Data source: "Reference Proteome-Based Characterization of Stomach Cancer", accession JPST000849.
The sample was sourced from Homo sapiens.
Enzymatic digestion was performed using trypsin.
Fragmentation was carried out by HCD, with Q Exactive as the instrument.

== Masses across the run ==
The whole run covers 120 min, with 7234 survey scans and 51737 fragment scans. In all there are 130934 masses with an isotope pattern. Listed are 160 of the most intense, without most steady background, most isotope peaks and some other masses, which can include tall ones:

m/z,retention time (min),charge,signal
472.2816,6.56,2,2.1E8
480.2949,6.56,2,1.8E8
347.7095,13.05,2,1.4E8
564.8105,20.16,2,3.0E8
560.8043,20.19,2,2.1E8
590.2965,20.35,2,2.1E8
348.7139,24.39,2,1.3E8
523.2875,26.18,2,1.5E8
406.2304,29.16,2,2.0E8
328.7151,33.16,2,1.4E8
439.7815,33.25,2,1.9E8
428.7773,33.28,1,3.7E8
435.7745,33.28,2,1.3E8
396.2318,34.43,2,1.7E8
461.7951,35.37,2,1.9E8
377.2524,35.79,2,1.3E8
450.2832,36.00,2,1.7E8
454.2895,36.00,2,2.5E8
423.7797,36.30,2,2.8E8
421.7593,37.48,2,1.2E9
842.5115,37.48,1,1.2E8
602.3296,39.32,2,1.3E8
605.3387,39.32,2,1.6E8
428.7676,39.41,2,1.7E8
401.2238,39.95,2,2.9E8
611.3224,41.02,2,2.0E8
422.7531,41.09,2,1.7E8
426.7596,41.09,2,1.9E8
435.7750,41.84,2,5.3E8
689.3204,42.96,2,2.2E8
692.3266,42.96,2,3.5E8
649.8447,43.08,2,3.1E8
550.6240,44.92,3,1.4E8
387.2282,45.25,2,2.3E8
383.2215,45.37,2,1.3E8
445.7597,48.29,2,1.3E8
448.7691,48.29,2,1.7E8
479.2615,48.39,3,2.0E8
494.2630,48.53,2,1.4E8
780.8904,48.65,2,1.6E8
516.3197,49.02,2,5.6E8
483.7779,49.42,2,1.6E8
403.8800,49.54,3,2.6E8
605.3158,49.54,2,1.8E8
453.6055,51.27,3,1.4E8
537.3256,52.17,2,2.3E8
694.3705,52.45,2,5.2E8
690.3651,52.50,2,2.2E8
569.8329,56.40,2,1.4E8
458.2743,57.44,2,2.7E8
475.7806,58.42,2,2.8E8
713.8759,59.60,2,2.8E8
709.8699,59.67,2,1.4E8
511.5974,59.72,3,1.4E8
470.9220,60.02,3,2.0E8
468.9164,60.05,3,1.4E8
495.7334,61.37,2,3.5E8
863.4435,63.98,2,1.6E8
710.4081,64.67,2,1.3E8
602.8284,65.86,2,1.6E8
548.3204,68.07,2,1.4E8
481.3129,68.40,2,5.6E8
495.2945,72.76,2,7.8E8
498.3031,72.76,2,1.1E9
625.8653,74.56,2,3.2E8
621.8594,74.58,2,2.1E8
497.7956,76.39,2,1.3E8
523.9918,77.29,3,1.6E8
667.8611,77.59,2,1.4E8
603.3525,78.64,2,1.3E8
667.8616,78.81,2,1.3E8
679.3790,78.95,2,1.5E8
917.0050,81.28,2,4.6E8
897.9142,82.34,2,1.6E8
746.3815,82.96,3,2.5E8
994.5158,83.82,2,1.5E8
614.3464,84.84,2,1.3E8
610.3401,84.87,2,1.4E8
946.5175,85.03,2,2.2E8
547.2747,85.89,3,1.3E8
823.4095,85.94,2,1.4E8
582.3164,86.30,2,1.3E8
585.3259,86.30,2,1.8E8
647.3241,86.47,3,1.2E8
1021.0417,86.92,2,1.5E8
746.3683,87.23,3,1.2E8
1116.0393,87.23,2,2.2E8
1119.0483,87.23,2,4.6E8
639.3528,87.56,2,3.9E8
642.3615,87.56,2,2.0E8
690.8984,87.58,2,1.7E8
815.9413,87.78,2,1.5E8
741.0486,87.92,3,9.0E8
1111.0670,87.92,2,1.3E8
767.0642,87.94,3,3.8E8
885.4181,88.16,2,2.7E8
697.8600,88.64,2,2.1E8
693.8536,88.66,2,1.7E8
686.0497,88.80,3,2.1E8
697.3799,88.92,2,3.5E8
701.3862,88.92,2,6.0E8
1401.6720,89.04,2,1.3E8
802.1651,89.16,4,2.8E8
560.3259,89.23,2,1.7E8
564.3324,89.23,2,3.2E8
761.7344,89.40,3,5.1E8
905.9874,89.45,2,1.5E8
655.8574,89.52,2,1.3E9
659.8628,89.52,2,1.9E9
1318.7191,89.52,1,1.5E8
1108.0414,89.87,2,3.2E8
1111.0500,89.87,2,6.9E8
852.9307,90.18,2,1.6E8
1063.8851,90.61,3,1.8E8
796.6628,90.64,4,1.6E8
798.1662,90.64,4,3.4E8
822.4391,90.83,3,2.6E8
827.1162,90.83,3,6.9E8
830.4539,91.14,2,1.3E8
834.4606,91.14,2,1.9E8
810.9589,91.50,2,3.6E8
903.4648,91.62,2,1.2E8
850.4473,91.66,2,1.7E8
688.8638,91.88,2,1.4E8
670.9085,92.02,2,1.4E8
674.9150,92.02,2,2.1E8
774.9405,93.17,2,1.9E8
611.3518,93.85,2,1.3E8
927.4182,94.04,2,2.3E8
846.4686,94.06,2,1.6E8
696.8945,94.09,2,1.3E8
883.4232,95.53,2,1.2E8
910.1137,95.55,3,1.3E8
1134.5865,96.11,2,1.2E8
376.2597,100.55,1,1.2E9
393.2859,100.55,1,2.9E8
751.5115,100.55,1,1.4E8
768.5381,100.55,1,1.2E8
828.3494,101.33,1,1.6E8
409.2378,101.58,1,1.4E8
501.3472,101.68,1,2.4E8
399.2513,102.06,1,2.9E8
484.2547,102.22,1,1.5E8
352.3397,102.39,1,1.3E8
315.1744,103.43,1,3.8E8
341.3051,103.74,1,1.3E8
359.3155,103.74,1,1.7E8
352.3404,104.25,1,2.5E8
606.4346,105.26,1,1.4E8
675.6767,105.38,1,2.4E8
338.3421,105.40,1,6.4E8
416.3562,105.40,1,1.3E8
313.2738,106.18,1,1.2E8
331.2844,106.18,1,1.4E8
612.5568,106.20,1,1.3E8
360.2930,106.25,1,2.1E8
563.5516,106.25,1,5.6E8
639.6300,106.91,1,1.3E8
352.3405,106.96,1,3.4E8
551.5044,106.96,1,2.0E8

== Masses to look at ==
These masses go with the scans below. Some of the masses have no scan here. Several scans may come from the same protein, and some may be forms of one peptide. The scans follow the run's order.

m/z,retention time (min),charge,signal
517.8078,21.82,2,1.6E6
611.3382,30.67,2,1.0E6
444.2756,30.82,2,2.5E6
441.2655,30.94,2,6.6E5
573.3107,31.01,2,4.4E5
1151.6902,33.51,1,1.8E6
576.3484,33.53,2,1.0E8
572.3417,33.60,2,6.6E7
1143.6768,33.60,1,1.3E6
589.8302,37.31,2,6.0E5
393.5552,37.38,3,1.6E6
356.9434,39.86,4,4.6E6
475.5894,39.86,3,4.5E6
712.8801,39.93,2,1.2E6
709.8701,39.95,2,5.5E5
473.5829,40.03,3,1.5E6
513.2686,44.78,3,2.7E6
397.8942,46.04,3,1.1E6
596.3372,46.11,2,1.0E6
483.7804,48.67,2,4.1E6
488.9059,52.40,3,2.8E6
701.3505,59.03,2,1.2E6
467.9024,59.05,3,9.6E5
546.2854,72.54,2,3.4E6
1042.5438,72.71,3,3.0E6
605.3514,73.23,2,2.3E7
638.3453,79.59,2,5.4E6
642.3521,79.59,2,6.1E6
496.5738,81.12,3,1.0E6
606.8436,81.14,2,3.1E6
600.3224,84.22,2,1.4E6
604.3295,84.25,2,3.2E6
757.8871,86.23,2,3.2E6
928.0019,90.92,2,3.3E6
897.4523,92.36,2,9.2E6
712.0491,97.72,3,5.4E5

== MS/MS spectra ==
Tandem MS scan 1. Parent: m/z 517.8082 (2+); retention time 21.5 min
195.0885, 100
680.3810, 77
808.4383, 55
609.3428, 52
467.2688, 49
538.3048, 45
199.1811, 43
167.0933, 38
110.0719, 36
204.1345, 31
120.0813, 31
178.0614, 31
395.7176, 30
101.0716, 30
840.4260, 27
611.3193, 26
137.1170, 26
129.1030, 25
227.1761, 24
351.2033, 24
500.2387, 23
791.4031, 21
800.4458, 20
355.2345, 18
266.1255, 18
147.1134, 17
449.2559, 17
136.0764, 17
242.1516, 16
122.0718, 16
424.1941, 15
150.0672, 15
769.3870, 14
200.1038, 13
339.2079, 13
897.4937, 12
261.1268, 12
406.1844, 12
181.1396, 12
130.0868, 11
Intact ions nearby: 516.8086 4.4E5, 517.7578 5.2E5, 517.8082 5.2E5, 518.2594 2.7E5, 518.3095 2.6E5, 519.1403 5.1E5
Fragment matches:
m/z 680.38: y8
m/z 808.44: y9
m/z 609.34: y7
m/z 467.27: y5
m/z 538.30: y6
m/z 199.18: a2
m/z 395.72: y9-18^2
m/z 101.07: immonium Q
m/z 227.18: b2
m/z 355.23: b3
m/z 449.26: y5-18
m/z 242.15: internal LQ
m/z 200.10: internal QA
m/z 339.21: y3
m/z 181.14: y1
Assignment: LLQAAAGASAR[+6.0201], probability 0.99
Protein: MMS19 nucleotide excision repair protein homolog (MMS19, Q96T76)

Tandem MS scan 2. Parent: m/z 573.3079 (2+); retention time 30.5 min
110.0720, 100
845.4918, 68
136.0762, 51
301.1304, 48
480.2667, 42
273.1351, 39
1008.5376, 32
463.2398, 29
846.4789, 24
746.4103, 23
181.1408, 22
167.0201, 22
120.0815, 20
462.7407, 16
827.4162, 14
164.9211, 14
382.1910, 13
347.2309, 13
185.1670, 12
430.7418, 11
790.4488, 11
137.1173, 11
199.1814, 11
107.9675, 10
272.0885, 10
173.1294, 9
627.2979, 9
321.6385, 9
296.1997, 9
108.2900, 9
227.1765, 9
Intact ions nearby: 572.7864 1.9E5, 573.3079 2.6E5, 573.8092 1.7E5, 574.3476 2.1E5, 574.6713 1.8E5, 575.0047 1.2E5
Fragment matches:
m/z 110.07: immonium H
m/z 845.49: y7
m/z 136.08: immonium Y
m/z 301.13: b2
m/z 273.14: a2
m/z 1008.54: y8
m/z 746.41: y6
m/z 181.14: y1
m/z 382.19: b3-18
Assignment: HYVYSTLTR[+6.0201], probability 0.99
Protein: Protein FAM83B (FAM83B, Q5T0W9)

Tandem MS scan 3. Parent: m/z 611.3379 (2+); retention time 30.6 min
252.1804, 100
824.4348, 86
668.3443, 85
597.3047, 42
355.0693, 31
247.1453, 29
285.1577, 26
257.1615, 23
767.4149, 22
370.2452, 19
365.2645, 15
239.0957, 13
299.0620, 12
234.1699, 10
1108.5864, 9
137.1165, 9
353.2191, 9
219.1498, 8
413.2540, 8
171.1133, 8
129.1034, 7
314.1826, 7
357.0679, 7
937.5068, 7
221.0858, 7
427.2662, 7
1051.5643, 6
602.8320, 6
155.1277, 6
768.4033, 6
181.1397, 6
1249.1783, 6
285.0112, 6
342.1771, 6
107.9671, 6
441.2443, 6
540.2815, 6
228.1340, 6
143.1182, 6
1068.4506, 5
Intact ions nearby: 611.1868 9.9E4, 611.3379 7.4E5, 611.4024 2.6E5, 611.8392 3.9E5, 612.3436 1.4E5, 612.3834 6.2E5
Fragment matches:
m/z 824.43: y9
m/z 668.34: y7
m/z 597.30: y6
m/z 285.16: b4
m/z 257.16: a4
m/z 767.41: y8
m/z 1108.59: y13
m/z 171.11: b2
m/z 937.51: y10
m/z 1051.56: y12
m/z 602.83: prec-17^2
m/z 181.14: y1
m/z 540.28: y5
m/z 228.13: b3
m/z 143.12: a2
Assignment: LGGGLGVAGGNSTR[+6.0201], probability 0.99
Protein: Mediator of RNA polymerase II transcription subunit 4 (MED4, Q9NPJ6)

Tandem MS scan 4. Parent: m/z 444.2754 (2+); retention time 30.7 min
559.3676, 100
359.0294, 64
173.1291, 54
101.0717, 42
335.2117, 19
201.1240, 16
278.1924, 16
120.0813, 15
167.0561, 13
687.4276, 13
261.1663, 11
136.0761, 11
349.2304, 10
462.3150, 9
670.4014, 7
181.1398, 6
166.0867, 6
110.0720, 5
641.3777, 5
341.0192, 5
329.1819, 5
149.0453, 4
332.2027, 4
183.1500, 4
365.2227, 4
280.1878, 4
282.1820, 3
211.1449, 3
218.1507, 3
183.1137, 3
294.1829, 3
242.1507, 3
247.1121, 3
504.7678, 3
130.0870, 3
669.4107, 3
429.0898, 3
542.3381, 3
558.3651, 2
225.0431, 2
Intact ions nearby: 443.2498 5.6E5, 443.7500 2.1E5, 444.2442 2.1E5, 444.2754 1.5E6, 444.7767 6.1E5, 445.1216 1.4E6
Fragment matches:
m/z 559.37: y5
m/z 173.13: a2
m/z 101.07: immonium Q
m/z 201.12: b2
m/z 278.19: y2
m/z 687.43: y6
m/z 261.17: y2-17
m/z 349.23: y3
m/z 462.32: y4
m/z 670.40: y6-17
m/z 181.14: y1
m/z 329.18: b3
m/z 332.20: y3-17
m/z 183.15: internal PL-28
m/z 280.19: y5^2
m/z 282.18: internal PLA
m/z 211.14: internal PL
m/z 183.11: b2-18
m/z 242.15: internal LQ
m/z 542.34: y5-17
Assignment: SLQPLAPR[+6.0201], probability 0.99
Protein: Major vault protein (MVP, Q14764)

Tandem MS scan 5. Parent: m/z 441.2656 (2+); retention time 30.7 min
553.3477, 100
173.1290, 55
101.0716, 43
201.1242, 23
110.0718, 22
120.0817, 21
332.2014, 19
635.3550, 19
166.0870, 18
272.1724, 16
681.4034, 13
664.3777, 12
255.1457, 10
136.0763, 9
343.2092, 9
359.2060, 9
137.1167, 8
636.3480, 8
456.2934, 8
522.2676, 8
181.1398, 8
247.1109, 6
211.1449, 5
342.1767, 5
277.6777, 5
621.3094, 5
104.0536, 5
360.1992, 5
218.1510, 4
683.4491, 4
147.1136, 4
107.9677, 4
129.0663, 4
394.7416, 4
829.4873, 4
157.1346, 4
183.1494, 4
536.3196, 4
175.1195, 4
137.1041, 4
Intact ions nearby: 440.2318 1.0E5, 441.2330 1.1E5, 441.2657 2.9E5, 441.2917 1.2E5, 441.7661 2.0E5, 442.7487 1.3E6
Relative to scan 4, this peptide measures about 6.02 Da lighter. The peaks in common include that scan's b2. Shifted by that mass: that scan's y1 to 175.12, y2 to 272.17, y3 to 343.21, y4 to 456.29, y5 to 553.35.
Fragment matches:
m/z 553.35: y5
m/z 173.13: a2
m/z 101.07: immonium Q
m/z 201.12: b2
m/z 272.17: y2
m/z 681.40: y6
m/z 664.38: y6-17
m/z 255.15: y2-17
m/z 343.21: y3
m/z 456.29: y4
m/z 211.14: internal PL
m/z 183.15: internal PL-28
m/z 536.32: y5-17
m/z 175.12: y1
Assignment: SLQPLAPR, probability 0.99
Protein: Major vault protein (MVP, Q14764)

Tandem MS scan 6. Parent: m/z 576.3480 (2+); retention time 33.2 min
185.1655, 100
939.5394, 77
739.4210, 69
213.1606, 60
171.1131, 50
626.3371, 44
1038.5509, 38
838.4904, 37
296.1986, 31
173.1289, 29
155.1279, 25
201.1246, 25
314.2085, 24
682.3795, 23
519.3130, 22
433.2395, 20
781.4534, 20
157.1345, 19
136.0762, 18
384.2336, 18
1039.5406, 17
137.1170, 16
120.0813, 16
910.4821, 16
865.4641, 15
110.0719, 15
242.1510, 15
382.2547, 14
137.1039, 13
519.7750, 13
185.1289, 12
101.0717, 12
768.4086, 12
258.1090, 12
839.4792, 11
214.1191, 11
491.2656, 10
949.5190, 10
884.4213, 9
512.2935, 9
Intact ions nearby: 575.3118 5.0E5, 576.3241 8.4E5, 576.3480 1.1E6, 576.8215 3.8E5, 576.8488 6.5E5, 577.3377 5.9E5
Fragment matches:
m/z 185.17: a2
m/z 939.54: y8
m/z 739.42: y6
m/z 213.16: b2
m/z 626.34: y5
m/z 838.49: y7
m/z 296.20: b3-18
m/z 173.13: internal TV-28
m/z 155.13: y1
m/z 201.12: internal TV
m/z 314.21: b3
m/z 384.23: y3
m/z 137.12: y1-18
m/z 101.07: immonium Q
m/z 512.29: y4
Assignment: VLTVINQTQK[+8.0142], probability 0.99
Protein: Large ribosomal subunit protein uL29 (RPL35, P42766)

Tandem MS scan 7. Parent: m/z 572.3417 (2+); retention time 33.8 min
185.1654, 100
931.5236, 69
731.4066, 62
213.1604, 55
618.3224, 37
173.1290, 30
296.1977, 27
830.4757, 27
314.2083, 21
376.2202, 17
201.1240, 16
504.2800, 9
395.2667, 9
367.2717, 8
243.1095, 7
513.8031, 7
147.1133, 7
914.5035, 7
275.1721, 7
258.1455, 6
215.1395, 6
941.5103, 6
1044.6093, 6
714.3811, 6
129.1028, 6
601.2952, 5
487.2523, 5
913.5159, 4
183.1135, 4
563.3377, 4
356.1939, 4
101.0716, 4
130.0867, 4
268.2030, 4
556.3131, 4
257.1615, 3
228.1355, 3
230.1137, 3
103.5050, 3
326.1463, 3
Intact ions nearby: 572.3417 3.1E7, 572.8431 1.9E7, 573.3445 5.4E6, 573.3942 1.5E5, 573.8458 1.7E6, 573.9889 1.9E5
Compared with scan 6, the neutral mass is about 8.01 Da lighter. Recurring here: scan 6's b2 and b3. Shifted by that mass: that scan's y1 to 147.11, y3 to 376.22, y4 to 504.28, y5 to 618.32, y6 to 731.41.
Fragment matches:
m/z 185.17: a2
m/z 931.52: y8
m/z 731.41: y6
m/z 213.16: b2
m/z 618.32: y5
m/z 173.13: internal TV-28
m/z 296.20: b3-18
m/z 830.48: y7
m/z 314.21: b3
m/z 376.22: y3
m/z 201.12: internal TV
m/z 504.28: y4
m/z 395.27: b4-18
m/z 243.11: internal NQ
m/z 513.80: y9-18^2
m/z 147.11: y1
m/z 914.50: y8-17
m/z 275.17: y2
m/z 258.15: y2-17
m/z 215.14: internal LT
m/z 1044.61: y9
m/z 714.38: y6-17
m/z 129.10: y1-18
m/z 601.30: y5-17
m/z 487.25: y4-17
m/z 913.52: y8-18
m/z 183.11: internal TV-18
m/z 563.34: prec-18^2
m/z 356.19: internal INQ
m/z 101.07: immonium Q
m/z 130.09: y1-17
m/z 257.16: y2-18
m/z 228.14: internal IN
m/z 230.11: internal QT
Assignment: VLTVINQTQK, probability 0.99
Protein: Large ribosomal subunit protein uL29 (RPL35, P42766)

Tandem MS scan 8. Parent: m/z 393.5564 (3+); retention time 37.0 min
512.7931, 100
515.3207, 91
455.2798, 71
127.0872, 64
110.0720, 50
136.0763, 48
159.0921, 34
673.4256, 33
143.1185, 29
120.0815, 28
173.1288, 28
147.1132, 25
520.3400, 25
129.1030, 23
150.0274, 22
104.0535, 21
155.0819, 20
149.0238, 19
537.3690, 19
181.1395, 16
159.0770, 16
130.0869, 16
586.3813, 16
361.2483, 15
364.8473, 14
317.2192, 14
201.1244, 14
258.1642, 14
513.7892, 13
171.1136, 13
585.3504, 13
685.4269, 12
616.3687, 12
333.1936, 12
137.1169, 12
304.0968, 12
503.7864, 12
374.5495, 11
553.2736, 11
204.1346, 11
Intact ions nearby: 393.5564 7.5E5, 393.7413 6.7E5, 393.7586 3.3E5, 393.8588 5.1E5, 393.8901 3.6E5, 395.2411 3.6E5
Fragment matches:
m/z 512.79: y9^2
m/z 455.28: y8^2
m/z 127.09: a2
m/z 520.34: y4-17
m/z 104.05: immonium M
m/z 155.08: b2
m/z 537.37: y4
m/z 181.14: y1
m/z 361.25: y6^2
m/z 317.22: y5-17^2
m/z 304.10: internal DGM
m/z 503.79: y9-18^2
m/z 374.55: y10^3
Assignment: GPDGMALPR[+6.0201]PR[+6.0201], probability 0.99
Protein: Major vault protein (MVP, Q14764)

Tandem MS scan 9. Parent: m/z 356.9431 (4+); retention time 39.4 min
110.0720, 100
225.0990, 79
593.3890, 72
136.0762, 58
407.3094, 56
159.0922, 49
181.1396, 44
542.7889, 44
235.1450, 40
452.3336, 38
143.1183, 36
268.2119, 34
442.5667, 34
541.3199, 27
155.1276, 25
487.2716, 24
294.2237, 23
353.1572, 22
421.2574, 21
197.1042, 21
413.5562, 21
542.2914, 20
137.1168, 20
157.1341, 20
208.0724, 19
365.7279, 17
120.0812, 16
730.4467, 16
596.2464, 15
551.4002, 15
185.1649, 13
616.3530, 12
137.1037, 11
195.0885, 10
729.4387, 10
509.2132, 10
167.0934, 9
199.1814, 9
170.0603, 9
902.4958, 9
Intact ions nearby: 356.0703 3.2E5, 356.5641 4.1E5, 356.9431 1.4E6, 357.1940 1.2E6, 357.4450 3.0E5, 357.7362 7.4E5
Fragment matches:
m/z 110.07: immonium H
m/z 225.10: internal SH
m/z 593.39: y4
m/z 407.31: y3
m/z 159.09: immonium W
m/z 181.14: y1
m/z 542.79: y9-17^2
m/z 442.57: y11^3
m/z 487.27: y8^2
m/z 294.22: y2
m/z 353.16: internal SHQ
m/z 197.10: internal SH-28
m/z 413.56: y10^3
m/z 542.29: y9-18^2
m/z 365.73: y5^2
m/z 730.45: y5
m/z 902.50: y7
Assignment: VSHQAGDHWLIR[+6.0201], probability 0.99
Protein: Major vault protein (MVP, Q14764)

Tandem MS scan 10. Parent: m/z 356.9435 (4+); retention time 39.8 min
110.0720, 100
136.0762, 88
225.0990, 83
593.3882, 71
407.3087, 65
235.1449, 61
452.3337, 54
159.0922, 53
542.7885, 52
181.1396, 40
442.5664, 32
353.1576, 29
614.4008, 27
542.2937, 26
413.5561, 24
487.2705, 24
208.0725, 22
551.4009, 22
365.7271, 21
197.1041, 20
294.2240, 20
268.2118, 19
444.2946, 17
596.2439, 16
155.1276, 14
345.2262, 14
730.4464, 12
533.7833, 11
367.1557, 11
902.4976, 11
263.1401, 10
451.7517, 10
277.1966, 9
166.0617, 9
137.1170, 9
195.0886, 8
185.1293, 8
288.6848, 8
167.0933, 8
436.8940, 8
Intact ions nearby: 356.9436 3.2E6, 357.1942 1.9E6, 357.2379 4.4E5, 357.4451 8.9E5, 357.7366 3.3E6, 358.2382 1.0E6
The same precursor as scan 9 and at about the same time. Recurring here: that scan's y3, y4, y5, y5^2, y7, y8^2, y10^3 and y11^3.
Fragment matches:
m/z 110.07: immonium H
m/z 225.10: internal SH
m/z 593.39: y4
m/z 407.31: y3
m/z 159.09: immonium W
m/z 542.79: y9-17^2
m/z 181.14: y1
m/z 442.57: y11^3
m/z 353.16: internal SHQ
m/z 542.29: y9-18^2
m/z 413.56: y10^3
m/z 487.27: y8^2
m/z 365.73: y5^2
m/z 197.10: internal SH-28
m/z 294.22: y2
m/z 730.45: y5
m/z 902.50: y7
m/z 451.75: y7^2
m/z 277.20: y2-17
m/z 288.68: y4-17^2
Assignment: VSHQAGDHWLIR[+6.0201], probability 0.99
Protein: Major vault protein (MVP, Q14764)

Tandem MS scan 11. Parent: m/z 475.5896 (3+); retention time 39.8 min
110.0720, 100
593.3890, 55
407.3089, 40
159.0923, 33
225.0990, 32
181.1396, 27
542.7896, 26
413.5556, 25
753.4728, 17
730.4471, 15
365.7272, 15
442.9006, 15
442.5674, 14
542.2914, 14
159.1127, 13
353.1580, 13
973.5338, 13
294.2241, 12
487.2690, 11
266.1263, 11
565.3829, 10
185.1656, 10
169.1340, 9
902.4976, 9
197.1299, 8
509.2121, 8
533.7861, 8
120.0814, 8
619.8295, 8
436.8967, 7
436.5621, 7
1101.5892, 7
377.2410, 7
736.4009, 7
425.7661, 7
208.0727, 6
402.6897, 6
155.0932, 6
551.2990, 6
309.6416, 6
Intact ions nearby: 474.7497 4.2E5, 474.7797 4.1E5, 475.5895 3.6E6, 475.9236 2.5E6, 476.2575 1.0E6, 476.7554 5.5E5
The same neutral mass as scan 10, at another charge and at about the same time. Recurring here: that scan's y3, y4, y5, y5^2, y7, y8^2, y10^3 and y11^3.
Fragment matches:
m/z 110.07: immonium H
m/z 593.39: y4
m/z 407.31: y3
m/z 159.09: immonium W
m/z 225.10: internal SH
m/z 181.14: y1
m/z 542.79: y9-17^2
m/z 413.56: y10^3
m/z 730.45: y5
m/z 365.73: y5^2
m/z 442.90: y11^3 M+1
m/z 442.57: y11^3
m/z 542.29: y9-18^2
m/z 159.11: a2
m/z 353.16: internal SHQ
m/z 973.53: y8
m/z 294.22: y2
m/z 487.27: y8^2
m/z 266.13: internal HQ
m/z 902.50: y7
m/z 619.83: y10^2
m/z 1101.59: y9
m/z 551.30: y9^2
Assignment: VSHQAGDHWLIR[+6.0201], probability 0.99
Protein: Major vault protein (MVP, Q14764)

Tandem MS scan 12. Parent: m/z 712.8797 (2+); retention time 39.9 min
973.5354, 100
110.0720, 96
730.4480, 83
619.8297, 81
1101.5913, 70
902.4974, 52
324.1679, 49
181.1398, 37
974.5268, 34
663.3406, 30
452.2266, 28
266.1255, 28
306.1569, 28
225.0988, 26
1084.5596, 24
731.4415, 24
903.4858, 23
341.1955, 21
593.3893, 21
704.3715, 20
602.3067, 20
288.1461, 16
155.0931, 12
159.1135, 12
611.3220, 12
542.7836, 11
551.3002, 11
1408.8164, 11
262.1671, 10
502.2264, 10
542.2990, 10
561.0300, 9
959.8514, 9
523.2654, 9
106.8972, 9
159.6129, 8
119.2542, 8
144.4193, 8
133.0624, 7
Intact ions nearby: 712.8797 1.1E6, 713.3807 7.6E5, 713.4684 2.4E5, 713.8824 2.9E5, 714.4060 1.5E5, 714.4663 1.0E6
The same neutral mass as scan 10, in a different charge state and at about the same time. The peaks in common include that scan's y1, y4, y5 and y7.
Fragment matches:
m/z 973.54: y8
m/z 110.07: immonium H
m/z 730.45: y5
m/z 619.83: y10^2
m/z 1101.59: y9
m/z 902.50: y7
m/z 324.17: b3
m/z 181.14: y1
m/z 663.34: y11^2
m/z 452.23: b4
m/z 266.13: internal HQ
m/z 306.16: b3-18
m/z 225.10: internal SH
m/z 1084.56: y9-17
m/z 593.39: y4
m/z 704.37: prec-17^2
m/z 159.11: a2
m/z 611.32: y10-17^2
m/z 542.78: y9-17^2
m/z 551.30: y9^2
m/z 542.30: y9-18^2
m/z 523.27: b5
Assignment: VSHQAGDHWLIR[+6.0201], probability 0.99
Protein: Major vault protein (MVP, Q14764)

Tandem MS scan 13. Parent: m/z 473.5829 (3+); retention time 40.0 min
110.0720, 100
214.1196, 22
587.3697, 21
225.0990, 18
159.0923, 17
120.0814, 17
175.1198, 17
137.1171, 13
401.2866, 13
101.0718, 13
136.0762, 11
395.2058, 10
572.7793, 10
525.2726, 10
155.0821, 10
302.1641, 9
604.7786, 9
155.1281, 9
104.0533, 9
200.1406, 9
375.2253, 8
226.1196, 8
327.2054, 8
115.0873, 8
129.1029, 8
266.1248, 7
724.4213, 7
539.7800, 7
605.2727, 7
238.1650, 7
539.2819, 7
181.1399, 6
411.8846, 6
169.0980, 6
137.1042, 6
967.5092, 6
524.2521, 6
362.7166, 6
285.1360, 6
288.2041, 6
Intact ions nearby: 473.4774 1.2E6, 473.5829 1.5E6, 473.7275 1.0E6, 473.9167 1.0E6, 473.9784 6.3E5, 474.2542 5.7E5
Compared with scan 9, this peptide measures about 6.02 Da lighter. Shifted by that mass: scan 9's y1 to 175.12, y2 to 288.20, y3 to 401.29, y4 to 587.37, y5 to 724.42.
Fragment matches:
m/z 110.07: immonium H
m/z 587.37: y4
m/z 225.10: internal SH
m/z 159.09: immonium W
m/z 175.12: y1
m/z 401.29: y3
m/z 101.07: immonium Q
m/z 266.12: internal HQ
m/z 724.42: y5
m/z 539.78: y9-17^2
m/z 539.28: y9-18^2
m/z 169.10: b2-18
m/z 967.51: y8
m/z 362.72: y5^2
m/z 288.20: y2
Assignment: VSHQAGDHWLIR, probability 0.99
Protein: Major vault protein (MVP, Q14764)

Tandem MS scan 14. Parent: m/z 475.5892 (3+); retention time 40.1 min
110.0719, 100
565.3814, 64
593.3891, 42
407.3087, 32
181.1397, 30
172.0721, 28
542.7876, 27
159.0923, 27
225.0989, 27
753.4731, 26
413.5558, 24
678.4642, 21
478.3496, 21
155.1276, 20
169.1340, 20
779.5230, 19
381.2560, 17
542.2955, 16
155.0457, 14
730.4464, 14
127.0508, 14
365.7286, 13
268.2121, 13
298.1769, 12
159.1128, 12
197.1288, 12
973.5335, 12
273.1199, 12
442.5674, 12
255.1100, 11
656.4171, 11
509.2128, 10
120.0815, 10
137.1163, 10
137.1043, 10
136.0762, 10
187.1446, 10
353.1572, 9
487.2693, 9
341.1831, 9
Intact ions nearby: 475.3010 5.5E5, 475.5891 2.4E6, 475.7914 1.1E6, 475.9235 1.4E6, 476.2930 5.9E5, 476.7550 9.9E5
Same neutral mass as scan 10, in a different charge state and at about the same time. Recurring here: scan 10's y1, y3, y4, y5, y5^2, y8^2, y10^3 and y11^3.
Fragment matches:
m/z 110.07: immonium H
m/z 593.39: y4
m/z 407.31: y3
m/z 181.14: y1
m/z 542.79: y9-17^2
m/z 159.09: immonium W
m/z 225.10: internal SH
m/z 413.56: y10^3
m/z 542.30: y9-18^2
m/z 730.45: y5
m/z 365.73: y5^2
m/z 159.11: a2
m/z 973.53: y8
m/z 442.57: y11^3
m/z 353.16: internal SHQ
m/z 487.27: y8^2
Assignment: VSHQAGDHWLIR[+6.0201], probability 0.85
Protein: Major vault protein (MVP, Q14764)

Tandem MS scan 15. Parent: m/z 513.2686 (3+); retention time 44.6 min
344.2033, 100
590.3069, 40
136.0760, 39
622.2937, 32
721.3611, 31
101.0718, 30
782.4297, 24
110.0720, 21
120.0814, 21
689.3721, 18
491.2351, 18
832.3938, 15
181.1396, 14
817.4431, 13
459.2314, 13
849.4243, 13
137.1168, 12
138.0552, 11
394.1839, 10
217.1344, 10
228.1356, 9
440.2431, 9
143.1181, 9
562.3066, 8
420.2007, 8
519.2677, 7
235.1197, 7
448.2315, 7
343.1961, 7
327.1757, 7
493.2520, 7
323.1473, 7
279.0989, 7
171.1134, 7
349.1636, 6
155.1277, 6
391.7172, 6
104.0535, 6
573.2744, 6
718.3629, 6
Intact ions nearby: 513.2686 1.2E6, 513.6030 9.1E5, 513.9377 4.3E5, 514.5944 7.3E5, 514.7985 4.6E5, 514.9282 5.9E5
Fragment matches:
m/z 344.20: y2
m/z 590.31: b6
m/z 136.08: immonium Y
m/z 622.29: y4
m/z 721.36: y5
m/z 101.07: immonium Q
m/z 110.07: immonium H
m/z 689.37: b7
m/z 491.24: internal PHNAA
m/z 832.39: y6-17
m/z 181.14: y1
m/z 817.44: b8
m/z 459.23: y3
m/z 849.42: y6
m/z 394.18: internal HNAA
m/z 228.14: internal VQ
m/z 143.12: internal AV-28
m/z 420.20: internal PHNA
m/z 519.27: b5
m/z 235.12: internal PH
m/z 448.23: b4
m/z 327.18: y2-17
m/z 323.15: internal HNA
m/z 279.10: internal YD
m/z 171.11: internal AV
m/z 349.16: internal PHN
m/z 573.27: b6-17
Assignment: VPHNAAVQVYDYR[+6.0201], probability 0.99
Protein: Major vault protein (MVP, Q14764)

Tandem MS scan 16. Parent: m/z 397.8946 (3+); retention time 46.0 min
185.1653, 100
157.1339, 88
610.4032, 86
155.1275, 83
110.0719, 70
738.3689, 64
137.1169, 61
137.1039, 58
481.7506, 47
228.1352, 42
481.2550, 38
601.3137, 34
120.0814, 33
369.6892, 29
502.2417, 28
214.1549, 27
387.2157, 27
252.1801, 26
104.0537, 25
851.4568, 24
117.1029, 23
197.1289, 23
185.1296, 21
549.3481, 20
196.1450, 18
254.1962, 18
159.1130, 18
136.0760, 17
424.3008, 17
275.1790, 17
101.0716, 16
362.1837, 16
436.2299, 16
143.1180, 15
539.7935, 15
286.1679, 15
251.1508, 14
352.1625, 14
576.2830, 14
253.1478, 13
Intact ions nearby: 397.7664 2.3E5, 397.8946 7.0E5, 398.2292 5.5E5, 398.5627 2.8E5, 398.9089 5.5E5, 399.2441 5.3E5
Fragment matches:
m/z 185.17: a2
m/z 155.13: y1
m/z 110.07: immonium H
m/z 738.37: y6
m/z 137.12: y1-18
m/z 481.75: y8-17^2
m/z 228.14: internal VQ
m/z 481.26: y8-18^2
m/z 601.31: y5
m/z 369.69: y6^2
m/z 502.24: y4
m/z 387.22: y3
m/z 104.05: immonium M
m/z 851.46: y7
m/z 101.07: immonium Q
m/z 539.79: y9^2
m/z 286.17: y2
m/z 251.15: internal IH
m/z 352.16: internal HVD
Assignment: LVQIHVDTMK[+8.0142], probability 0.99
Protein: Deoxynucleoside triphosphate triphosphohydrolase SAMHD1 (SAMHD1, Q9Y3Z3)

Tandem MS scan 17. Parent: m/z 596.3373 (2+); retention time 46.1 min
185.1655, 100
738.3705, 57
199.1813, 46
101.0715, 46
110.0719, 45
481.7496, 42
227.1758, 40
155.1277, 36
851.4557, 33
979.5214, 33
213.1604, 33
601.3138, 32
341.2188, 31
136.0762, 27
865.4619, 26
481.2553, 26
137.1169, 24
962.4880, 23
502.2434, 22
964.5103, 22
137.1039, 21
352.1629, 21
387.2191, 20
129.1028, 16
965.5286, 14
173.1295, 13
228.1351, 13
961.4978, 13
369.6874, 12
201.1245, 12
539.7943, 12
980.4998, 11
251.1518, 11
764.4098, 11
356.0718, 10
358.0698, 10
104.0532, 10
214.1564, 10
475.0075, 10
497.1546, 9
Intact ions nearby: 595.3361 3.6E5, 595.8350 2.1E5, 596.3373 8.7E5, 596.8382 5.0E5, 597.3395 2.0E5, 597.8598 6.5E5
The same neutral mass as scan 16, at another charge and at about the same time. The peaks in common include that scan's y1, y3, y4, y5, y6, y6^2, y7 and y9^2.
Fragment matches:
m/z 185.17: a2
m/z 738.37: y6
m/z 101.07: immonium Q
m/z 110.07: immonium H
m/z 481.75: y8-17^2
m/z 155.13: y1
m/z 851.46: y7
m/z 979.52: y8
m/z 213.16: b2
m/z 601.31: y5
m/z 341.22: b3
m/z 481.26: y8-18^2
m/z 137.12: y1-18
m/z 962.49: y8-17
m/z 502.24: y4
m/z 352.16: internal HVD
m/z 387.22: y3
m/z 228.14: internal VQ
m/z 961.50: y8-18
m/z 369.69: y6^2
m/z 539.79: y9^2
m/z 251.15: internal IH
m/z 104.05: immonium M
Assignment: LVQIHVDTMK[+8.0142], probability 0.99
Protein: Deoxynucleoside triphosphate triphosphohydrolase SAMHD1 (SAMHD1, Q9Y3Z3)

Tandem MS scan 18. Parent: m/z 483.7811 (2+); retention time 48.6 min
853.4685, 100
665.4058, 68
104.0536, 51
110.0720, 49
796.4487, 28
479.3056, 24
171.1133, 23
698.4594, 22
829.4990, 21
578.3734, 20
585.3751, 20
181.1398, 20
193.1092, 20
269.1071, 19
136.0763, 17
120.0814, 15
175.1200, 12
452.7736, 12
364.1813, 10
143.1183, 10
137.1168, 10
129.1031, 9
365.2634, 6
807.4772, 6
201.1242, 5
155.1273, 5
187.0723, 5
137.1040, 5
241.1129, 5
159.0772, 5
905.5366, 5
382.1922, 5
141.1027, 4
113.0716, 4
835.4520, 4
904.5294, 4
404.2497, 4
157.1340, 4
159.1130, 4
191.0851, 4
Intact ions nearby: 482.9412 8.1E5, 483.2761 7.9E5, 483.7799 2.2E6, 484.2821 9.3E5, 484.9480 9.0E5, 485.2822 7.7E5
Fragment matches:
m/z 853.47: y8
m/z 665.41: y6
m/z 104.05: immonium M
m/z 796.45: y7
m/z 479.31: y4
m/z 171.11: b2
m/z 578.37: y5
m/z 181.14: y1
m/z 143.12: a2
m/z 365.26: y3
m/z 835.45: y8-18
Assignment: IGMSVNAIR[+6.0201], probability 0.99
Protein: Transcription elongation factor A protein 1 (TCEA1, P23193)

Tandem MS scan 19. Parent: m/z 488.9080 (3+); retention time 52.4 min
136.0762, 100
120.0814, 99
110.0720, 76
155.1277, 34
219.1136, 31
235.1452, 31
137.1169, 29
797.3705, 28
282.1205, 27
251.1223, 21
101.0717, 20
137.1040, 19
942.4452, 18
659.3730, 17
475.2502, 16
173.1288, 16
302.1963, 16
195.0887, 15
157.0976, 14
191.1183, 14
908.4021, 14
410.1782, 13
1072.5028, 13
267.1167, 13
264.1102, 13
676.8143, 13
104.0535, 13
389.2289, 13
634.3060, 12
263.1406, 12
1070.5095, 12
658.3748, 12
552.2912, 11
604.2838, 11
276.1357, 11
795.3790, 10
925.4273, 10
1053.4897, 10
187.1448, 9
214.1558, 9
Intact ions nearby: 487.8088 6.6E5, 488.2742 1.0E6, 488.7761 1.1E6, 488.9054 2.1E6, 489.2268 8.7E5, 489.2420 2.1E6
Fragment matches:
m/z 136.08: immonium Y
m/z 120.08: immonium F
m/z 110.07: immonium H
m/z 155.13: y1
m/z 137.12: y1-18
m/z 282.12: internal SGH
m/z 101.07: immonium Q
m/z 942.45: y7
m/z 173.13: a2
m/z 302.20: y2
m/z 195.09: internal GH
m/z 410.18: internal SGHQ
m/z 264.11: internal SGH-18
m/z 389.23: y3
m/z 1070.51: y8
m/z 552.29: y4
m/z 604.28: y9^2
m/z 276.14: internal QF
m/z 795.38: y6
m/z 925.43: y7-17
m/z 1053.49: y8-17
Assignment: LSGHQFENYSFK[+8.0142], probability 0.99
Protein: Insulin-like growth factor 2 mRNA-binding protein 2 (IGF2BP2, Q9Y6M1)

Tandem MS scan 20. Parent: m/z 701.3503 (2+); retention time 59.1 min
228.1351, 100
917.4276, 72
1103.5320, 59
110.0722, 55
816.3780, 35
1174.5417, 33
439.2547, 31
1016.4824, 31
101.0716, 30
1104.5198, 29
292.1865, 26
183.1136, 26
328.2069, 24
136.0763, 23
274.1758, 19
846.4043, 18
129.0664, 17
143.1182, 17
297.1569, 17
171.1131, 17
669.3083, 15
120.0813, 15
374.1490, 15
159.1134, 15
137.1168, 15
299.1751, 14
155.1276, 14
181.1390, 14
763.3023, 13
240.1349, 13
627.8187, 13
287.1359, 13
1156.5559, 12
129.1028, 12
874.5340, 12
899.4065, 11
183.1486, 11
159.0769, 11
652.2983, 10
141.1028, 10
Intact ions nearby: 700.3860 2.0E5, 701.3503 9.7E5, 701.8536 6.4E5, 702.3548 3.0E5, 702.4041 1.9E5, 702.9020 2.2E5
Fragment matches:
m/z 228.14: b3
m/z 917.43: y7
m/z 1103.53: y9
m/z 110.07: immonium H
m/z 816.38: y6
m/z 439.25: y3
m/z 101.07: a2
m/z 292.19: y2
m/z 274.18: y2-18
m/z 129.07: b2
m/z 143.12: internal AV-28
m/z 171.11: internal AV
m/z 669.31: y5
m/z 120.08: immonium F
m/z 137.12: y1-18
m/z 299.18: b4
m/z 155.13: y1
m/z 1156.56: y10-18
m/z 899.41: y7-18
m/z 159.08: internal AS
Assignment: GAVASVTFDDFHK[+8.0142], probability 0.99
Protein: Major vault protein (MVP, Q14764)

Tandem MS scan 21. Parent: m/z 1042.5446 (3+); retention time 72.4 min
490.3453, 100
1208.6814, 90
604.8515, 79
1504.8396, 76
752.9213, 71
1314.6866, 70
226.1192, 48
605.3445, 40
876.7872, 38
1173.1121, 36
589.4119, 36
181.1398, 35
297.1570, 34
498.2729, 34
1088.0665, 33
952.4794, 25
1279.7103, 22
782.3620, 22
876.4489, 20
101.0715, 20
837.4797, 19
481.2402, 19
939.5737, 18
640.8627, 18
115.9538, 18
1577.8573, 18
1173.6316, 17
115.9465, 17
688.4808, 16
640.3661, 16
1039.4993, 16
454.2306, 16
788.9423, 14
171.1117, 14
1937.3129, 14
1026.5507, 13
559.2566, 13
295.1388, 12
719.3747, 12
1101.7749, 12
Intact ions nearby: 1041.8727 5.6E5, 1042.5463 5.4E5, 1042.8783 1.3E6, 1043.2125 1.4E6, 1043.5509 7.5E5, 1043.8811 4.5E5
Fragment matches:
m/z 490.35: y4
m/z 1208.68: y11
m/z 604.85: y11^2
m/z 1504.84: y14
m/z 752.92: y14^2
m/z 226.12: internal PQ
m/z 589.41: y5
m/z 181.14: y1
m/z 297.16: b4-18
m/z 952.48: b11
m/z 1279.71: y12
m/z 782.36: b9
m/z 101.07: immonium Q
m/z 481.24: b6-18
m/z 939.57: y8
m/z 640.86: y12^2 M+1
m/z 688.48: y6
m/z 640.37: y12^2
m/z 1039.50: b12
m/z 454.23: internal PGEGI
m/z 171.11: b2
Assignment: VASGPSPGEGISPQSAQAPQAPGDNHVVPVLR[+6.0201], probability 0.90
Protein: Major vault protein (MVP, Q14764)

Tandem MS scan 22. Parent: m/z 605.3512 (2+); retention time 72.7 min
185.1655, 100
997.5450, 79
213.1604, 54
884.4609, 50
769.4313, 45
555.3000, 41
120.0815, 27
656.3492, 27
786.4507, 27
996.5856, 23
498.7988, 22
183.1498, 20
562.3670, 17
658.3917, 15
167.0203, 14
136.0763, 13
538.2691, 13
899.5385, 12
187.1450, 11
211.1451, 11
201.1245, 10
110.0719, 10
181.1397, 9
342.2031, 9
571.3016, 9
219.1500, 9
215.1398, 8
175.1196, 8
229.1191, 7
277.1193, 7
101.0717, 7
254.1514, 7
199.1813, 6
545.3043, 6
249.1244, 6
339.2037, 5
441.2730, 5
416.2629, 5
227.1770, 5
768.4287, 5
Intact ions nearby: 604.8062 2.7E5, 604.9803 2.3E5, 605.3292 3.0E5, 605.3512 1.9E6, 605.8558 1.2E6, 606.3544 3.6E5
Fragment matches:
m/z 185.17: a2
m/z 997.55: y8
m/z 213.16: b2
m/z 884.46: y7
m/z 769.43: y6
m/z 555.30: y4
m/z 656.35: y5
m/z 136.08: immonium Y
m/z 538.27: y4-17
m/z 187.15: internal LT-28
m/z 201.12: internal LD-28
m/z 181.14: y1
m/z 342.20: internal ILD
m/z 215.14: internal LT
m/z 229.12: internal LD
m/z 199.18: internal IL-28
m/z 441.27: b4
m/z 227.18: internal IL
Assignment: VILDLTPNYR[+6.0201], probability 0.99
Protein: Amino acid transporter heavy chain SLC3A2 (SLC3A2, P08195)

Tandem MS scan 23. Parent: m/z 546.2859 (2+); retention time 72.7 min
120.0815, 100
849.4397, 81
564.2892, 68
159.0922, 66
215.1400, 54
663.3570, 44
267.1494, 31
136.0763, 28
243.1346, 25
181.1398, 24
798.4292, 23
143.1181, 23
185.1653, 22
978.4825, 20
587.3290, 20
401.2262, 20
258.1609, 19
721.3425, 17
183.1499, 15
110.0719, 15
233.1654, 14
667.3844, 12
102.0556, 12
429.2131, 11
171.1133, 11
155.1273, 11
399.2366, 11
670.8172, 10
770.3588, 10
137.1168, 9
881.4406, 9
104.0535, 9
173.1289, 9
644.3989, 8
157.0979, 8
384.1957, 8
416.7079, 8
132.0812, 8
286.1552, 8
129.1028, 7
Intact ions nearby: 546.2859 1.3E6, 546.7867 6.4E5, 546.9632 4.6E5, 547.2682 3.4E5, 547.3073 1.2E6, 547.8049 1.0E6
Fragment matches:
m/z 849.44: y6
m/z 564.29: y4
m/z 159.09: immonium W
m/z 215.14: a2
m/z 663.36: y5
m/z 136.08: immonium Y
m/z 243.13: b2
m/z 181.14: y1
m/z 978.48: y7
m/z 401.23: y3
m/z 258.16: internal WV-28
m/z 102.06: immonium E
m/z 429.21: b3
m/z 384.20: y3-17
m/z 416.71: y6-17^2
m/z 286.16: internal WV
Assignment: LEWVYGYR[+6.0201], probability 0.99
Protein: Echinoderm microtubule-associated protein-like 1 (EML1, O00423) (or a close relative)

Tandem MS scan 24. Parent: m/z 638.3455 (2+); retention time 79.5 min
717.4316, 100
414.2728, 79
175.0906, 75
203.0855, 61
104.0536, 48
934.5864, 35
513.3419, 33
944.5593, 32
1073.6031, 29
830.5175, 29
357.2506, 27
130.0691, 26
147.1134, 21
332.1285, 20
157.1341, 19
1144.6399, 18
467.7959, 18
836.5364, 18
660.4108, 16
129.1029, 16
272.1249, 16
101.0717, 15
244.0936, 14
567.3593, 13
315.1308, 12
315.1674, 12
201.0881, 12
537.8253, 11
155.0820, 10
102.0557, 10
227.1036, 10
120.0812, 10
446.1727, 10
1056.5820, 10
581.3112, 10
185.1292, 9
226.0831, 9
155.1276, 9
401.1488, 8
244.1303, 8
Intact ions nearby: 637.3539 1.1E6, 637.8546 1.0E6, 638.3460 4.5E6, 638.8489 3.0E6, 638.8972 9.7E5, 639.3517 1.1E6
Fragment matches:
m/z 717.43: y7
m/z 414.27: y4
m/z 175.09: a2
m/z 203.09: b2
m/z 104.05: immonium M
m/z 513.34: y5
m/z 944.56: y9
m/z 1073.60: y10
m/z 830.52: y8
m/z 357.25: y3
m/z 147.11: y1
m/z 332.13: b3
m/z 1144.64: y11
m/z 660.41: y6
m/z 129.10: y1-18
m/z 244.09: internal EN
m/z 315.13: internal AEN
m/z 201.09: internal AE
m/z 155.08: internal GP
m/z 102.06: immonium E
m/z 120.08: immonium F
m/z 446.17: b4
m/z 1056.58: y10-17
m/z 226.08: internal EN-18
Assignment: MAENLGFVGPLK, probability 0.99
Protein: Succinate--CoA ligase [GDP-forming] subunit beta, mitochondrial (SUCLG2, Q96I99)

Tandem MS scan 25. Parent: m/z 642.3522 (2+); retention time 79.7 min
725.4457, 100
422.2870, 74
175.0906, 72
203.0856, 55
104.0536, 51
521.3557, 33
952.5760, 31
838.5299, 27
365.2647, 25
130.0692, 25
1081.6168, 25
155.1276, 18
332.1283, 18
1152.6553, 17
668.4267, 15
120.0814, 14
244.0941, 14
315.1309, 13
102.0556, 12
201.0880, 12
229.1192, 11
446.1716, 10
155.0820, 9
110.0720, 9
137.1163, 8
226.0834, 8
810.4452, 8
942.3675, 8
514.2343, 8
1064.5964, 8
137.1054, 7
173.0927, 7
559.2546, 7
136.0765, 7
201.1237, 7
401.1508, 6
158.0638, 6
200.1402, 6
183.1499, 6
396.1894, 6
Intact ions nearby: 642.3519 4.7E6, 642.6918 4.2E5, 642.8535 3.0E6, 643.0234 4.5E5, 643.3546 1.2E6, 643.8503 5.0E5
Against scan 24, the neutral mass is about 8.01 Da heavier. The peaks in common include scan 24's b2, b3 and b4. Moved by the same mass: that scan's y1 to 155.13, y3 to 365.26, y4 to 422.29, y5 to 521.36, y6 to 668.43.
Fragment matches:
m/z 725.45: y7
m/z 422.29: y4
m/z 175.09: a2
m/z 203.09: b2
m/z 104.05: immonium M
m/z 521.36: y5
m/z 952.58: y9
m/z 838.53: y8
m/z 365.26: y3
m/z 1081.62: y10
m/z 155.13: y1
m/z 332.13: b3
m/z 1152.66: y11
m/z 668.43: y6
m/z 120.08: immonium F
m/z 244.09: internal EN
m/z 315.13: internal AEN
m/z 102.06: immonium E
m/z 201.09: internal AE
m/z 446.17: b4
m/z 155.08: internal GP
m/z 137.12: y1-18
m/z 226.08: internal EN-18
m/z 1064.60: y10-17
m/z 173.09: internal AE-28
m/z 559.25: b5
Assignment: MAENLGFVGPLK[+8.0142], probability 0.99
Protein: Succinate--CoA ligase [GDP-forming] subunit beta, mitochondrial (SUCLG2, Q96I99)

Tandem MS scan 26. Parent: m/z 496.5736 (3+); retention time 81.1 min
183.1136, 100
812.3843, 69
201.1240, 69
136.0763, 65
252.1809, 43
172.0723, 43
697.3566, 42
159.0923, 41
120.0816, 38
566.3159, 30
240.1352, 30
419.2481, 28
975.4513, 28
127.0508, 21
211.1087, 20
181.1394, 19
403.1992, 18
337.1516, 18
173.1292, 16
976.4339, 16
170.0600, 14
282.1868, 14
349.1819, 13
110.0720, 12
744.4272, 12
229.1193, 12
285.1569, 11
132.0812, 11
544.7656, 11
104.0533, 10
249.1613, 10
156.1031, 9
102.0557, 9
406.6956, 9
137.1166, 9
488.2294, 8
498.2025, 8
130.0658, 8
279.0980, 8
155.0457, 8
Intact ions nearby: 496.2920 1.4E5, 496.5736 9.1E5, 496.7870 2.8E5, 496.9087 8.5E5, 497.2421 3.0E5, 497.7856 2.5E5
Fragment matches:
m/z 812.38: y6
m/z 201.12: a2
m/z 136.08: immonium Y
m/z 172.07: internal GN
m/z 697.36: y5
m/z 120.08: immonium F
m/z 566.32: y4
m/z 419.25: y3
m/z 975.45: y7
m/z 211.11: b2-18
m/z 181.14: y1
m/z 282.19: y2
m/z 349.18: y5^2
m/z 110.07: immonium H
m/z 229.12: b2
m/z 285.16: internal GNL
m/z 544.77: y8^2
m/z 104.05: immonium M
m/z 102.06: a1
m/z 406.70: y6^2
m/z 488.23: y7^2
m/z 279.10: internal YD
Assignment: EVGNLYDMFHTR[+6.0201], probability 0.99
Protein: Deoxynucleoside triphosphate triphosphohydrolase SAMHD1 (SAMHD1, Q9Y3Z3)

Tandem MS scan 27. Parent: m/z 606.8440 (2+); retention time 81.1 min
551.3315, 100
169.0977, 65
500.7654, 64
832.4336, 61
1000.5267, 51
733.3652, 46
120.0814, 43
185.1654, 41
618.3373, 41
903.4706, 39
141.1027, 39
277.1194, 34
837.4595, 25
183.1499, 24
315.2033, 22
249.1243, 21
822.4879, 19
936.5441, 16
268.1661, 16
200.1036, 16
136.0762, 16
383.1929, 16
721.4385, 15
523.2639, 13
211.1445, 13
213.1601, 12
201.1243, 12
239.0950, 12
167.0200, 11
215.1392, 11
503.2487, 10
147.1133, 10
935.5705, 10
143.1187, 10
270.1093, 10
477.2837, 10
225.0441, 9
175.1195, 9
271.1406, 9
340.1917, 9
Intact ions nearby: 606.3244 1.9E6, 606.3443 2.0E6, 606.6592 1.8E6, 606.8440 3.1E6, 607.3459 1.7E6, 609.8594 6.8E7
Fragment matches:
m/z 500.77: y9^2
m/z 832.43: y7
m/z 1000.53: y9
m/z 733.37: y6
m/z 185.17: a2
m/z 618.34: y5
m/z 903.47: y8
m/z 268.17: internal PAV
m/z 383.19: internal PAVD
m/z 213.16: b2
m/z 175.12: y1
Assignment: VLPAVDGSIWR, probability 0.99
Protein: GDP-fucose transporter 1 (SLC35C1, Q96A29)

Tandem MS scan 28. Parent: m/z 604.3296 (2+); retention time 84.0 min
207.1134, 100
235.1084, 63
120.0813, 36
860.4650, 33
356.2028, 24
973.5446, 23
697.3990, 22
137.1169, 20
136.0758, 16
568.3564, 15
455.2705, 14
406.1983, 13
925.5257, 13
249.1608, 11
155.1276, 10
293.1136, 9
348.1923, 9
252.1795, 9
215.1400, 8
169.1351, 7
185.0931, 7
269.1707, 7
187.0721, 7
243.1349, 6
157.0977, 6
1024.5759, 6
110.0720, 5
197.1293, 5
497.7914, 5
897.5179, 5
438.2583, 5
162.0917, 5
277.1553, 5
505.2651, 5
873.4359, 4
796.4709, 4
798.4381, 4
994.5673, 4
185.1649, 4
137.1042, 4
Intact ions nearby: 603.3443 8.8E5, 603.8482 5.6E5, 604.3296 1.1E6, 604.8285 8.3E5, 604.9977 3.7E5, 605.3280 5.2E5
Fragment matches:
m/z 207.11: a2
m/z 235.11: b2
m/z 120.08: immonium F
m/z 860.47: y7
m/z 356.20: y3
m/z 973.54: y8
m/z 697.40: y6
m/z 137.12: y1-18
m/z 136.08: immonium Y
m/z 568.36: y5
m/z 455.27: y4
m/z 406.20: internal LYE
m/z 249.16: internal LY-28
m/z 155.13: y1
m/z 293.11: internal YE
m/z 348.19: b3
m/z 215.14: internal EI-28
m/z 269.17: y2
m/z 243.13: internal EI
m/z 277.16: internal LY
m/z 505.27: internal YEIV
Assignment: SFLYEIVSNK[+8.0142], probability 0.99
Protein: Deoxynucleoside triphosphate triphosphohydrolase SAMHD1 (SAMHD1, Q9Y3Z3)

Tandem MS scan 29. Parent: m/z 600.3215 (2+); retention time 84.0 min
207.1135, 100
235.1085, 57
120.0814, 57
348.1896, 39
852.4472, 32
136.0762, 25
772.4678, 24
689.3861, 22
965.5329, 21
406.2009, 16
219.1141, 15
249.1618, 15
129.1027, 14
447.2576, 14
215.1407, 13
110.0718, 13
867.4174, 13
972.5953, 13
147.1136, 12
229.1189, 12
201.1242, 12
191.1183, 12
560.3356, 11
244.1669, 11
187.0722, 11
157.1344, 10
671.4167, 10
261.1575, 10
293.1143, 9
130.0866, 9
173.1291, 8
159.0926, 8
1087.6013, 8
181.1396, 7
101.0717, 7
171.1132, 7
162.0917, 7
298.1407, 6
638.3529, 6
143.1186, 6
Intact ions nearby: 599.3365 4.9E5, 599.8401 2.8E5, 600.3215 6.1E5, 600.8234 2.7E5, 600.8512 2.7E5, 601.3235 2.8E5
Against scan 28, the neutral mass is about 8.02 Da lighter. The peaks in common include that scan's b2 and b3. Shifted by that mass: scan 28's y1 to 147.11, y2 to 261.16, y4 to 447.26, y5 to 560.34, y6 to 689.39.
Fragment matches:
m/z 207.11: a2
m/z 235.11: b2
m/z 120.08: immonium F
m/z 348.19: b3
m/z 852.45: b7
m/z 136.08: immonium Y
m/z 689.39: y6
m/z 965.53: y8
m/z 406.20: internal LYE
m/z 129.10: y1-18
m/z 447.26: y4
m/z 147.11: y1
m/z 560.34: y5
m/z 261.16: y2
m/z 293.11: internal YE
m/z 130.09: y1-17
Assignment: SFLYEIVSNK, probability 0.99
Protein: Deoxynucleoside triphosphate triphosphohydrolase SAMHD1 (SAMHD1, Q9Y3Z3)

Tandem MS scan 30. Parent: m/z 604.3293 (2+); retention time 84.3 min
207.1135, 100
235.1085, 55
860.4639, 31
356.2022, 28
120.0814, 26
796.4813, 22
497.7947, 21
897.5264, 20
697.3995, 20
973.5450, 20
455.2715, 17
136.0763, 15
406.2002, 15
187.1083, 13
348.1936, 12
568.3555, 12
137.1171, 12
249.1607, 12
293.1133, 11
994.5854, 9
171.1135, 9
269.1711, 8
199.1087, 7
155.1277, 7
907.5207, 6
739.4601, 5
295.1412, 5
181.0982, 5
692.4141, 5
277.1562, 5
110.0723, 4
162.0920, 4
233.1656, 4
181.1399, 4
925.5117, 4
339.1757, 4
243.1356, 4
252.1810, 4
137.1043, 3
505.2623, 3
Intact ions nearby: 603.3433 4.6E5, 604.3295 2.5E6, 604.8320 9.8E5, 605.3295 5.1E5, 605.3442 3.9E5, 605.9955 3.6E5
Same precursor as scan 28 and at about the same time. Recurring here: scan 28's y1, y2, y3, y4, y5, y6, y7 and y8.
Fragment matches:
m/z 207.11: a2
m/z 235.11: b2
m/z 860.46: y7
m/z 356.20: y3
m/z 120.08: immonium F
m/z 697.40: y6
m/z 973.55: y8
m/z 455.27: y4
m/z 136.08: immonium Y
m/z 406.20: internal LYE
m/z 187.11: internal VS
m/z 348.19: b3
m/z 568.36: y5
m/z 137.12: y1-18
m/z 249.16: internal LY-28
m/z 293.11: internal YE
m/z 269.17: y2
m/z 155.13: y1
m/z 277.16: internal LY
m/z 339.18: y3-17
m/z 243.14: internal EI
Assignment: SFLYEIVSNK[+8.0142], probability 0.99
Protein: Deoxynucleoside triphosphate triphosphohydrolase SAMHD1 (SAMHD1, Q9Y3Z3)

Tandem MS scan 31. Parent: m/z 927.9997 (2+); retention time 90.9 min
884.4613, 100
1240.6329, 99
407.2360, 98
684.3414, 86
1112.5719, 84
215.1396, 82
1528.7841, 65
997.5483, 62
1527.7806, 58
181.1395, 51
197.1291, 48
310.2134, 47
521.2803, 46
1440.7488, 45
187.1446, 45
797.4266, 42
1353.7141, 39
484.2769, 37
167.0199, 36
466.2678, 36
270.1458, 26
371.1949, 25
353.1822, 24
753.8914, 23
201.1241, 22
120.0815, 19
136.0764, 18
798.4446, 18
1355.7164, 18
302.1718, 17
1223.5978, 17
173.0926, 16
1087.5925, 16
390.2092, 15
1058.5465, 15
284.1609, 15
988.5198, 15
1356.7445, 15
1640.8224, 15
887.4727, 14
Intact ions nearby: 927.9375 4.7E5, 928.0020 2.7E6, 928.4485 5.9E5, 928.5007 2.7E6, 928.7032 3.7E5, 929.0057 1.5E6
Fragment matches:
m/z 884.46: y7
m/z 1240.63: y10
m/z 407.24: y3
m/z 684.34: y5
m/z 1112.57: y9
m/z 215.14: b2
m/z 1528.78: b14-17
m/z 997.55: y8
m/z 1527.78: y13
m/z 181.14: y1
m/z 197.13: b2-18
m/z 310.21: b3-18
m/z 521.28: y4
m/z 1440.75: y12
m/z 187.14: a2
m/z 797.43: y6
m/z 1353.71: y11
m/z 484.28: b5-18
m/z 201.12: internal IS
m/z 136.08: immonium Y
m/z 302.17: internal TIS
m/z 1223.60: y10-17
m/z 390.21: y3-17
m/z 284.16: internal TIS-18
Assignment: ITISSLQDLSIYNPER[+6.0201], probability 0.99
Protein: Insulin-like growth factor 2 mRNA-binding protein 2 (IGF2BP2, Q9Y6M1)

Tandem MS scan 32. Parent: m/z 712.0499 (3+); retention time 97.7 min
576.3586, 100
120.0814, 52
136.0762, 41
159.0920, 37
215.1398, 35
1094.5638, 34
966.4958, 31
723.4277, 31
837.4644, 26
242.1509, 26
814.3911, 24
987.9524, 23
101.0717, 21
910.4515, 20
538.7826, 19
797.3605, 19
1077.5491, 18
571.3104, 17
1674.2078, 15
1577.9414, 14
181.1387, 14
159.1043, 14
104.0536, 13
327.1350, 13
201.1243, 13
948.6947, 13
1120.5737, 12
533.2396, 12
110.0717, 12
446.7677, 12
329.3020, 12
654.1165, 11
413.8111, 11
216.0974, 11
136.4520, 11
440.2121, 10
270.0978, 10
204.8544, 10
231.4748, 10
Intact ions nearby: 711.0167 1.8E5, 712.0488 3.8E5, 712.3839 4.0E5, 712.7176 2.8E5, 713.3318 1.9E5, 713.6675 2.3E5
Fragment matches:
m/z 576.36: y5
m/z 120.08: immonium F
m/z 215.14: a2
m/z 1094.56: y9
m/z 966.50: y8
m/z 723.43: y6
m/z 837.46: y7
m/z 242.15: internal LQ
m/z 814.39: b7
m/z 101.07: immonium Q
m/z 910.45: b8-17
m/z 538.78: y9-18^2
m/z 797.36: b7-17
m/z 1077.55: y9-17
m/z 571.31: b5
m/z 181.14: y1
m/z 216.10: internal NT
m/z 440.21: b4-18
Assignment: LENTLQDIIQENFPNLAR[+6.0201], probability 0.90
Protein: LINE-1 retrotransposable element ORF1 protein (L1RE1, Q9UN81)

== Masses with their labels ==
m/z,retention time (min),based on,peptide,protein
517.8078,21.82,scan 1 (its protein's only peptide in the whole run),LLQAAAGASAR[+6.0201],MMS19 (rests on one peptide)
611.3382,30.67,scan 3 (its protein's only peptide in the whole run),LGGGLGVAGGNSTR[+6.0201],MED4 (rests on one peptide)
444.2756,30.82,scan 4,SLQPLAPR[+6.0201],MVP
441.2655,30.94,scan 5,SLQPLAPR,MVP
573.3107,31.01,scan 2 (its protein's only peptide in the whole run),HYVYSTLTR[+6.0201],FAM83B (rests on one peptide)
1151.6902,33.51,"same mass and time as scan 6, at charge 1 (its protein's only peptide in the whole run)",VLTVINQTQK[+8.0142],RPL35 (rests on one peptide)
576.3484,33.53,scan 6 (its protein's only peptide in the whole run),VLTVINQTQK[+8.0142],RPL35 (rests on one peptide)
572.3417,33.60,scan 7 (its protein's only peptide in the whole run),VLTVINQTQK,RPL35 (rests on one peptide)
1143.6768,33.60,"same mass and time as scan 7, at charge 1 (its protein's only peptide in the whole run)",VLTVINQTQK,RPL35 (rests on one peptide)
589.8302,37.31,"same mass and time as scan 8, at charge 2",GPDGMALPR[+6.0201]PR[+6.0201],MVP
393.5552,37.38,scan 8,GPDGMALPR[+6.0201]PR[+6.0201],MVP
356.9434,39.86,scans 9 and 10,VSHQAGDHWLIR[+6.0201],MVP
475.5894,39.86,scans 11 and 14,VSHQAGDHWLIR[+6.0201],MVP
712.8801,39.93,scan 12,VSHQAGDHWLIR[+6.0201],MVP
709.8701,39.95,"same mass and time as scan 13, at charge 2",VSHQAGDHWLIR,MVP
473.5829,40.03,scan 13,VSHQAGDHWLIR,MVP
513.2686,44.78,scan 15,VPHNAAVQVYDYR[+6.0201],MVP
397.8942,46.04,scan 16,LVQIHVDTMK[+8.0142],SAMHD1
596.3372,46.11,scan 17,LVQIHVDTMK[+8.0142],SAMHD1
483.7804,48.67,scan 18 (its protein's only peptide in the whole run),IGMSVNAIR[+6.0201],TCEA1 (rests on one peptide)
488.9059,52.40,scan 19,LSGHQFENYSFK[+8.0142],IGF2BP2
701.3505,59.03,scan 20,GAVASVTFDDFHK[+8.0142],MVP
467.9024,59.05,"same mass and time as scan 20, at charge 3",GAVASVTFDDFHK[+8.0142],MVP
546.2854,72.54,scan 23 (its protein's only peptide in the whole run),LEWVYGYR[+6.0201],EML1 (or a close relative) (rests on one peptide)
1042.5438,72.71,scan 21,VASGPSPGEGISPQSAQAPQAPGDNHVVPVLR[+6.0201],MVP
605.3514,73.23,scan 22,VILDLTPNYR[+6.0201],SLC3A2
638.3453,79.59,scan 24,MAENLGFVGPLK,SUCLG2
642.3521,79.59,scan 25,MAENLGFVGPLK[+8.0142],SUCLG2
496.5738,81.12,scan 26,EVGNLYDMFHTR[+6.0201],SAMHD1
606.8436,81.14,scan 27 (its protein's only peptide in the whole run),VLPAVDGSIWR,SLC35C1 (rests on one peptide)
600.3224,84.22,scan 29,SFLYEIVSNK,SAMHD1
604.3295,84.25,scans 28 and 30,SFLYEIVSNK[+8.0142],SAMHD1
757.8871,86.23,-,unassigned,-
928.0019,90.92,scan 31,ITISSLQDLSIYNPER[+6.0201],IGF2BP2
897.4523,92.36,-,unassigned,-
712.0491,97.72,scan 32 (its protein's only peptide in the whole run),LENTLQDIIQENFPNLAR[+6.0201],L1RE1 (rests on one peptide)

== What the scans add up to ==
- Scans 4, 5, 8, 9, 10, 11, 12, 13, 14, 15, 20 and 21: 6 peptides of Major vault protein (MVP, Q14764). These scans cover residues 349-360, 445-452, 462-474, 581-593, 613-623 and 862-893 of its 893 residues.
- Scans 16, 17, 26, 28, 29 and 30: 3 peptides of Deoxynucleoside triphosphate triphosphohydrolase SAMHD1 (SAMHD1, Q9Y3Z3). These scans cover residues 107-116, 295-304 and 355-366 of its 626 residues.
- Scans 19 and 31: 2 peptides of Insulin-like growth factor 2 mRNA-binding protein 2 (IGF2BP2, Q9Y6M1). These scans cover residues 140-151 and 308-323 of its 599 residues.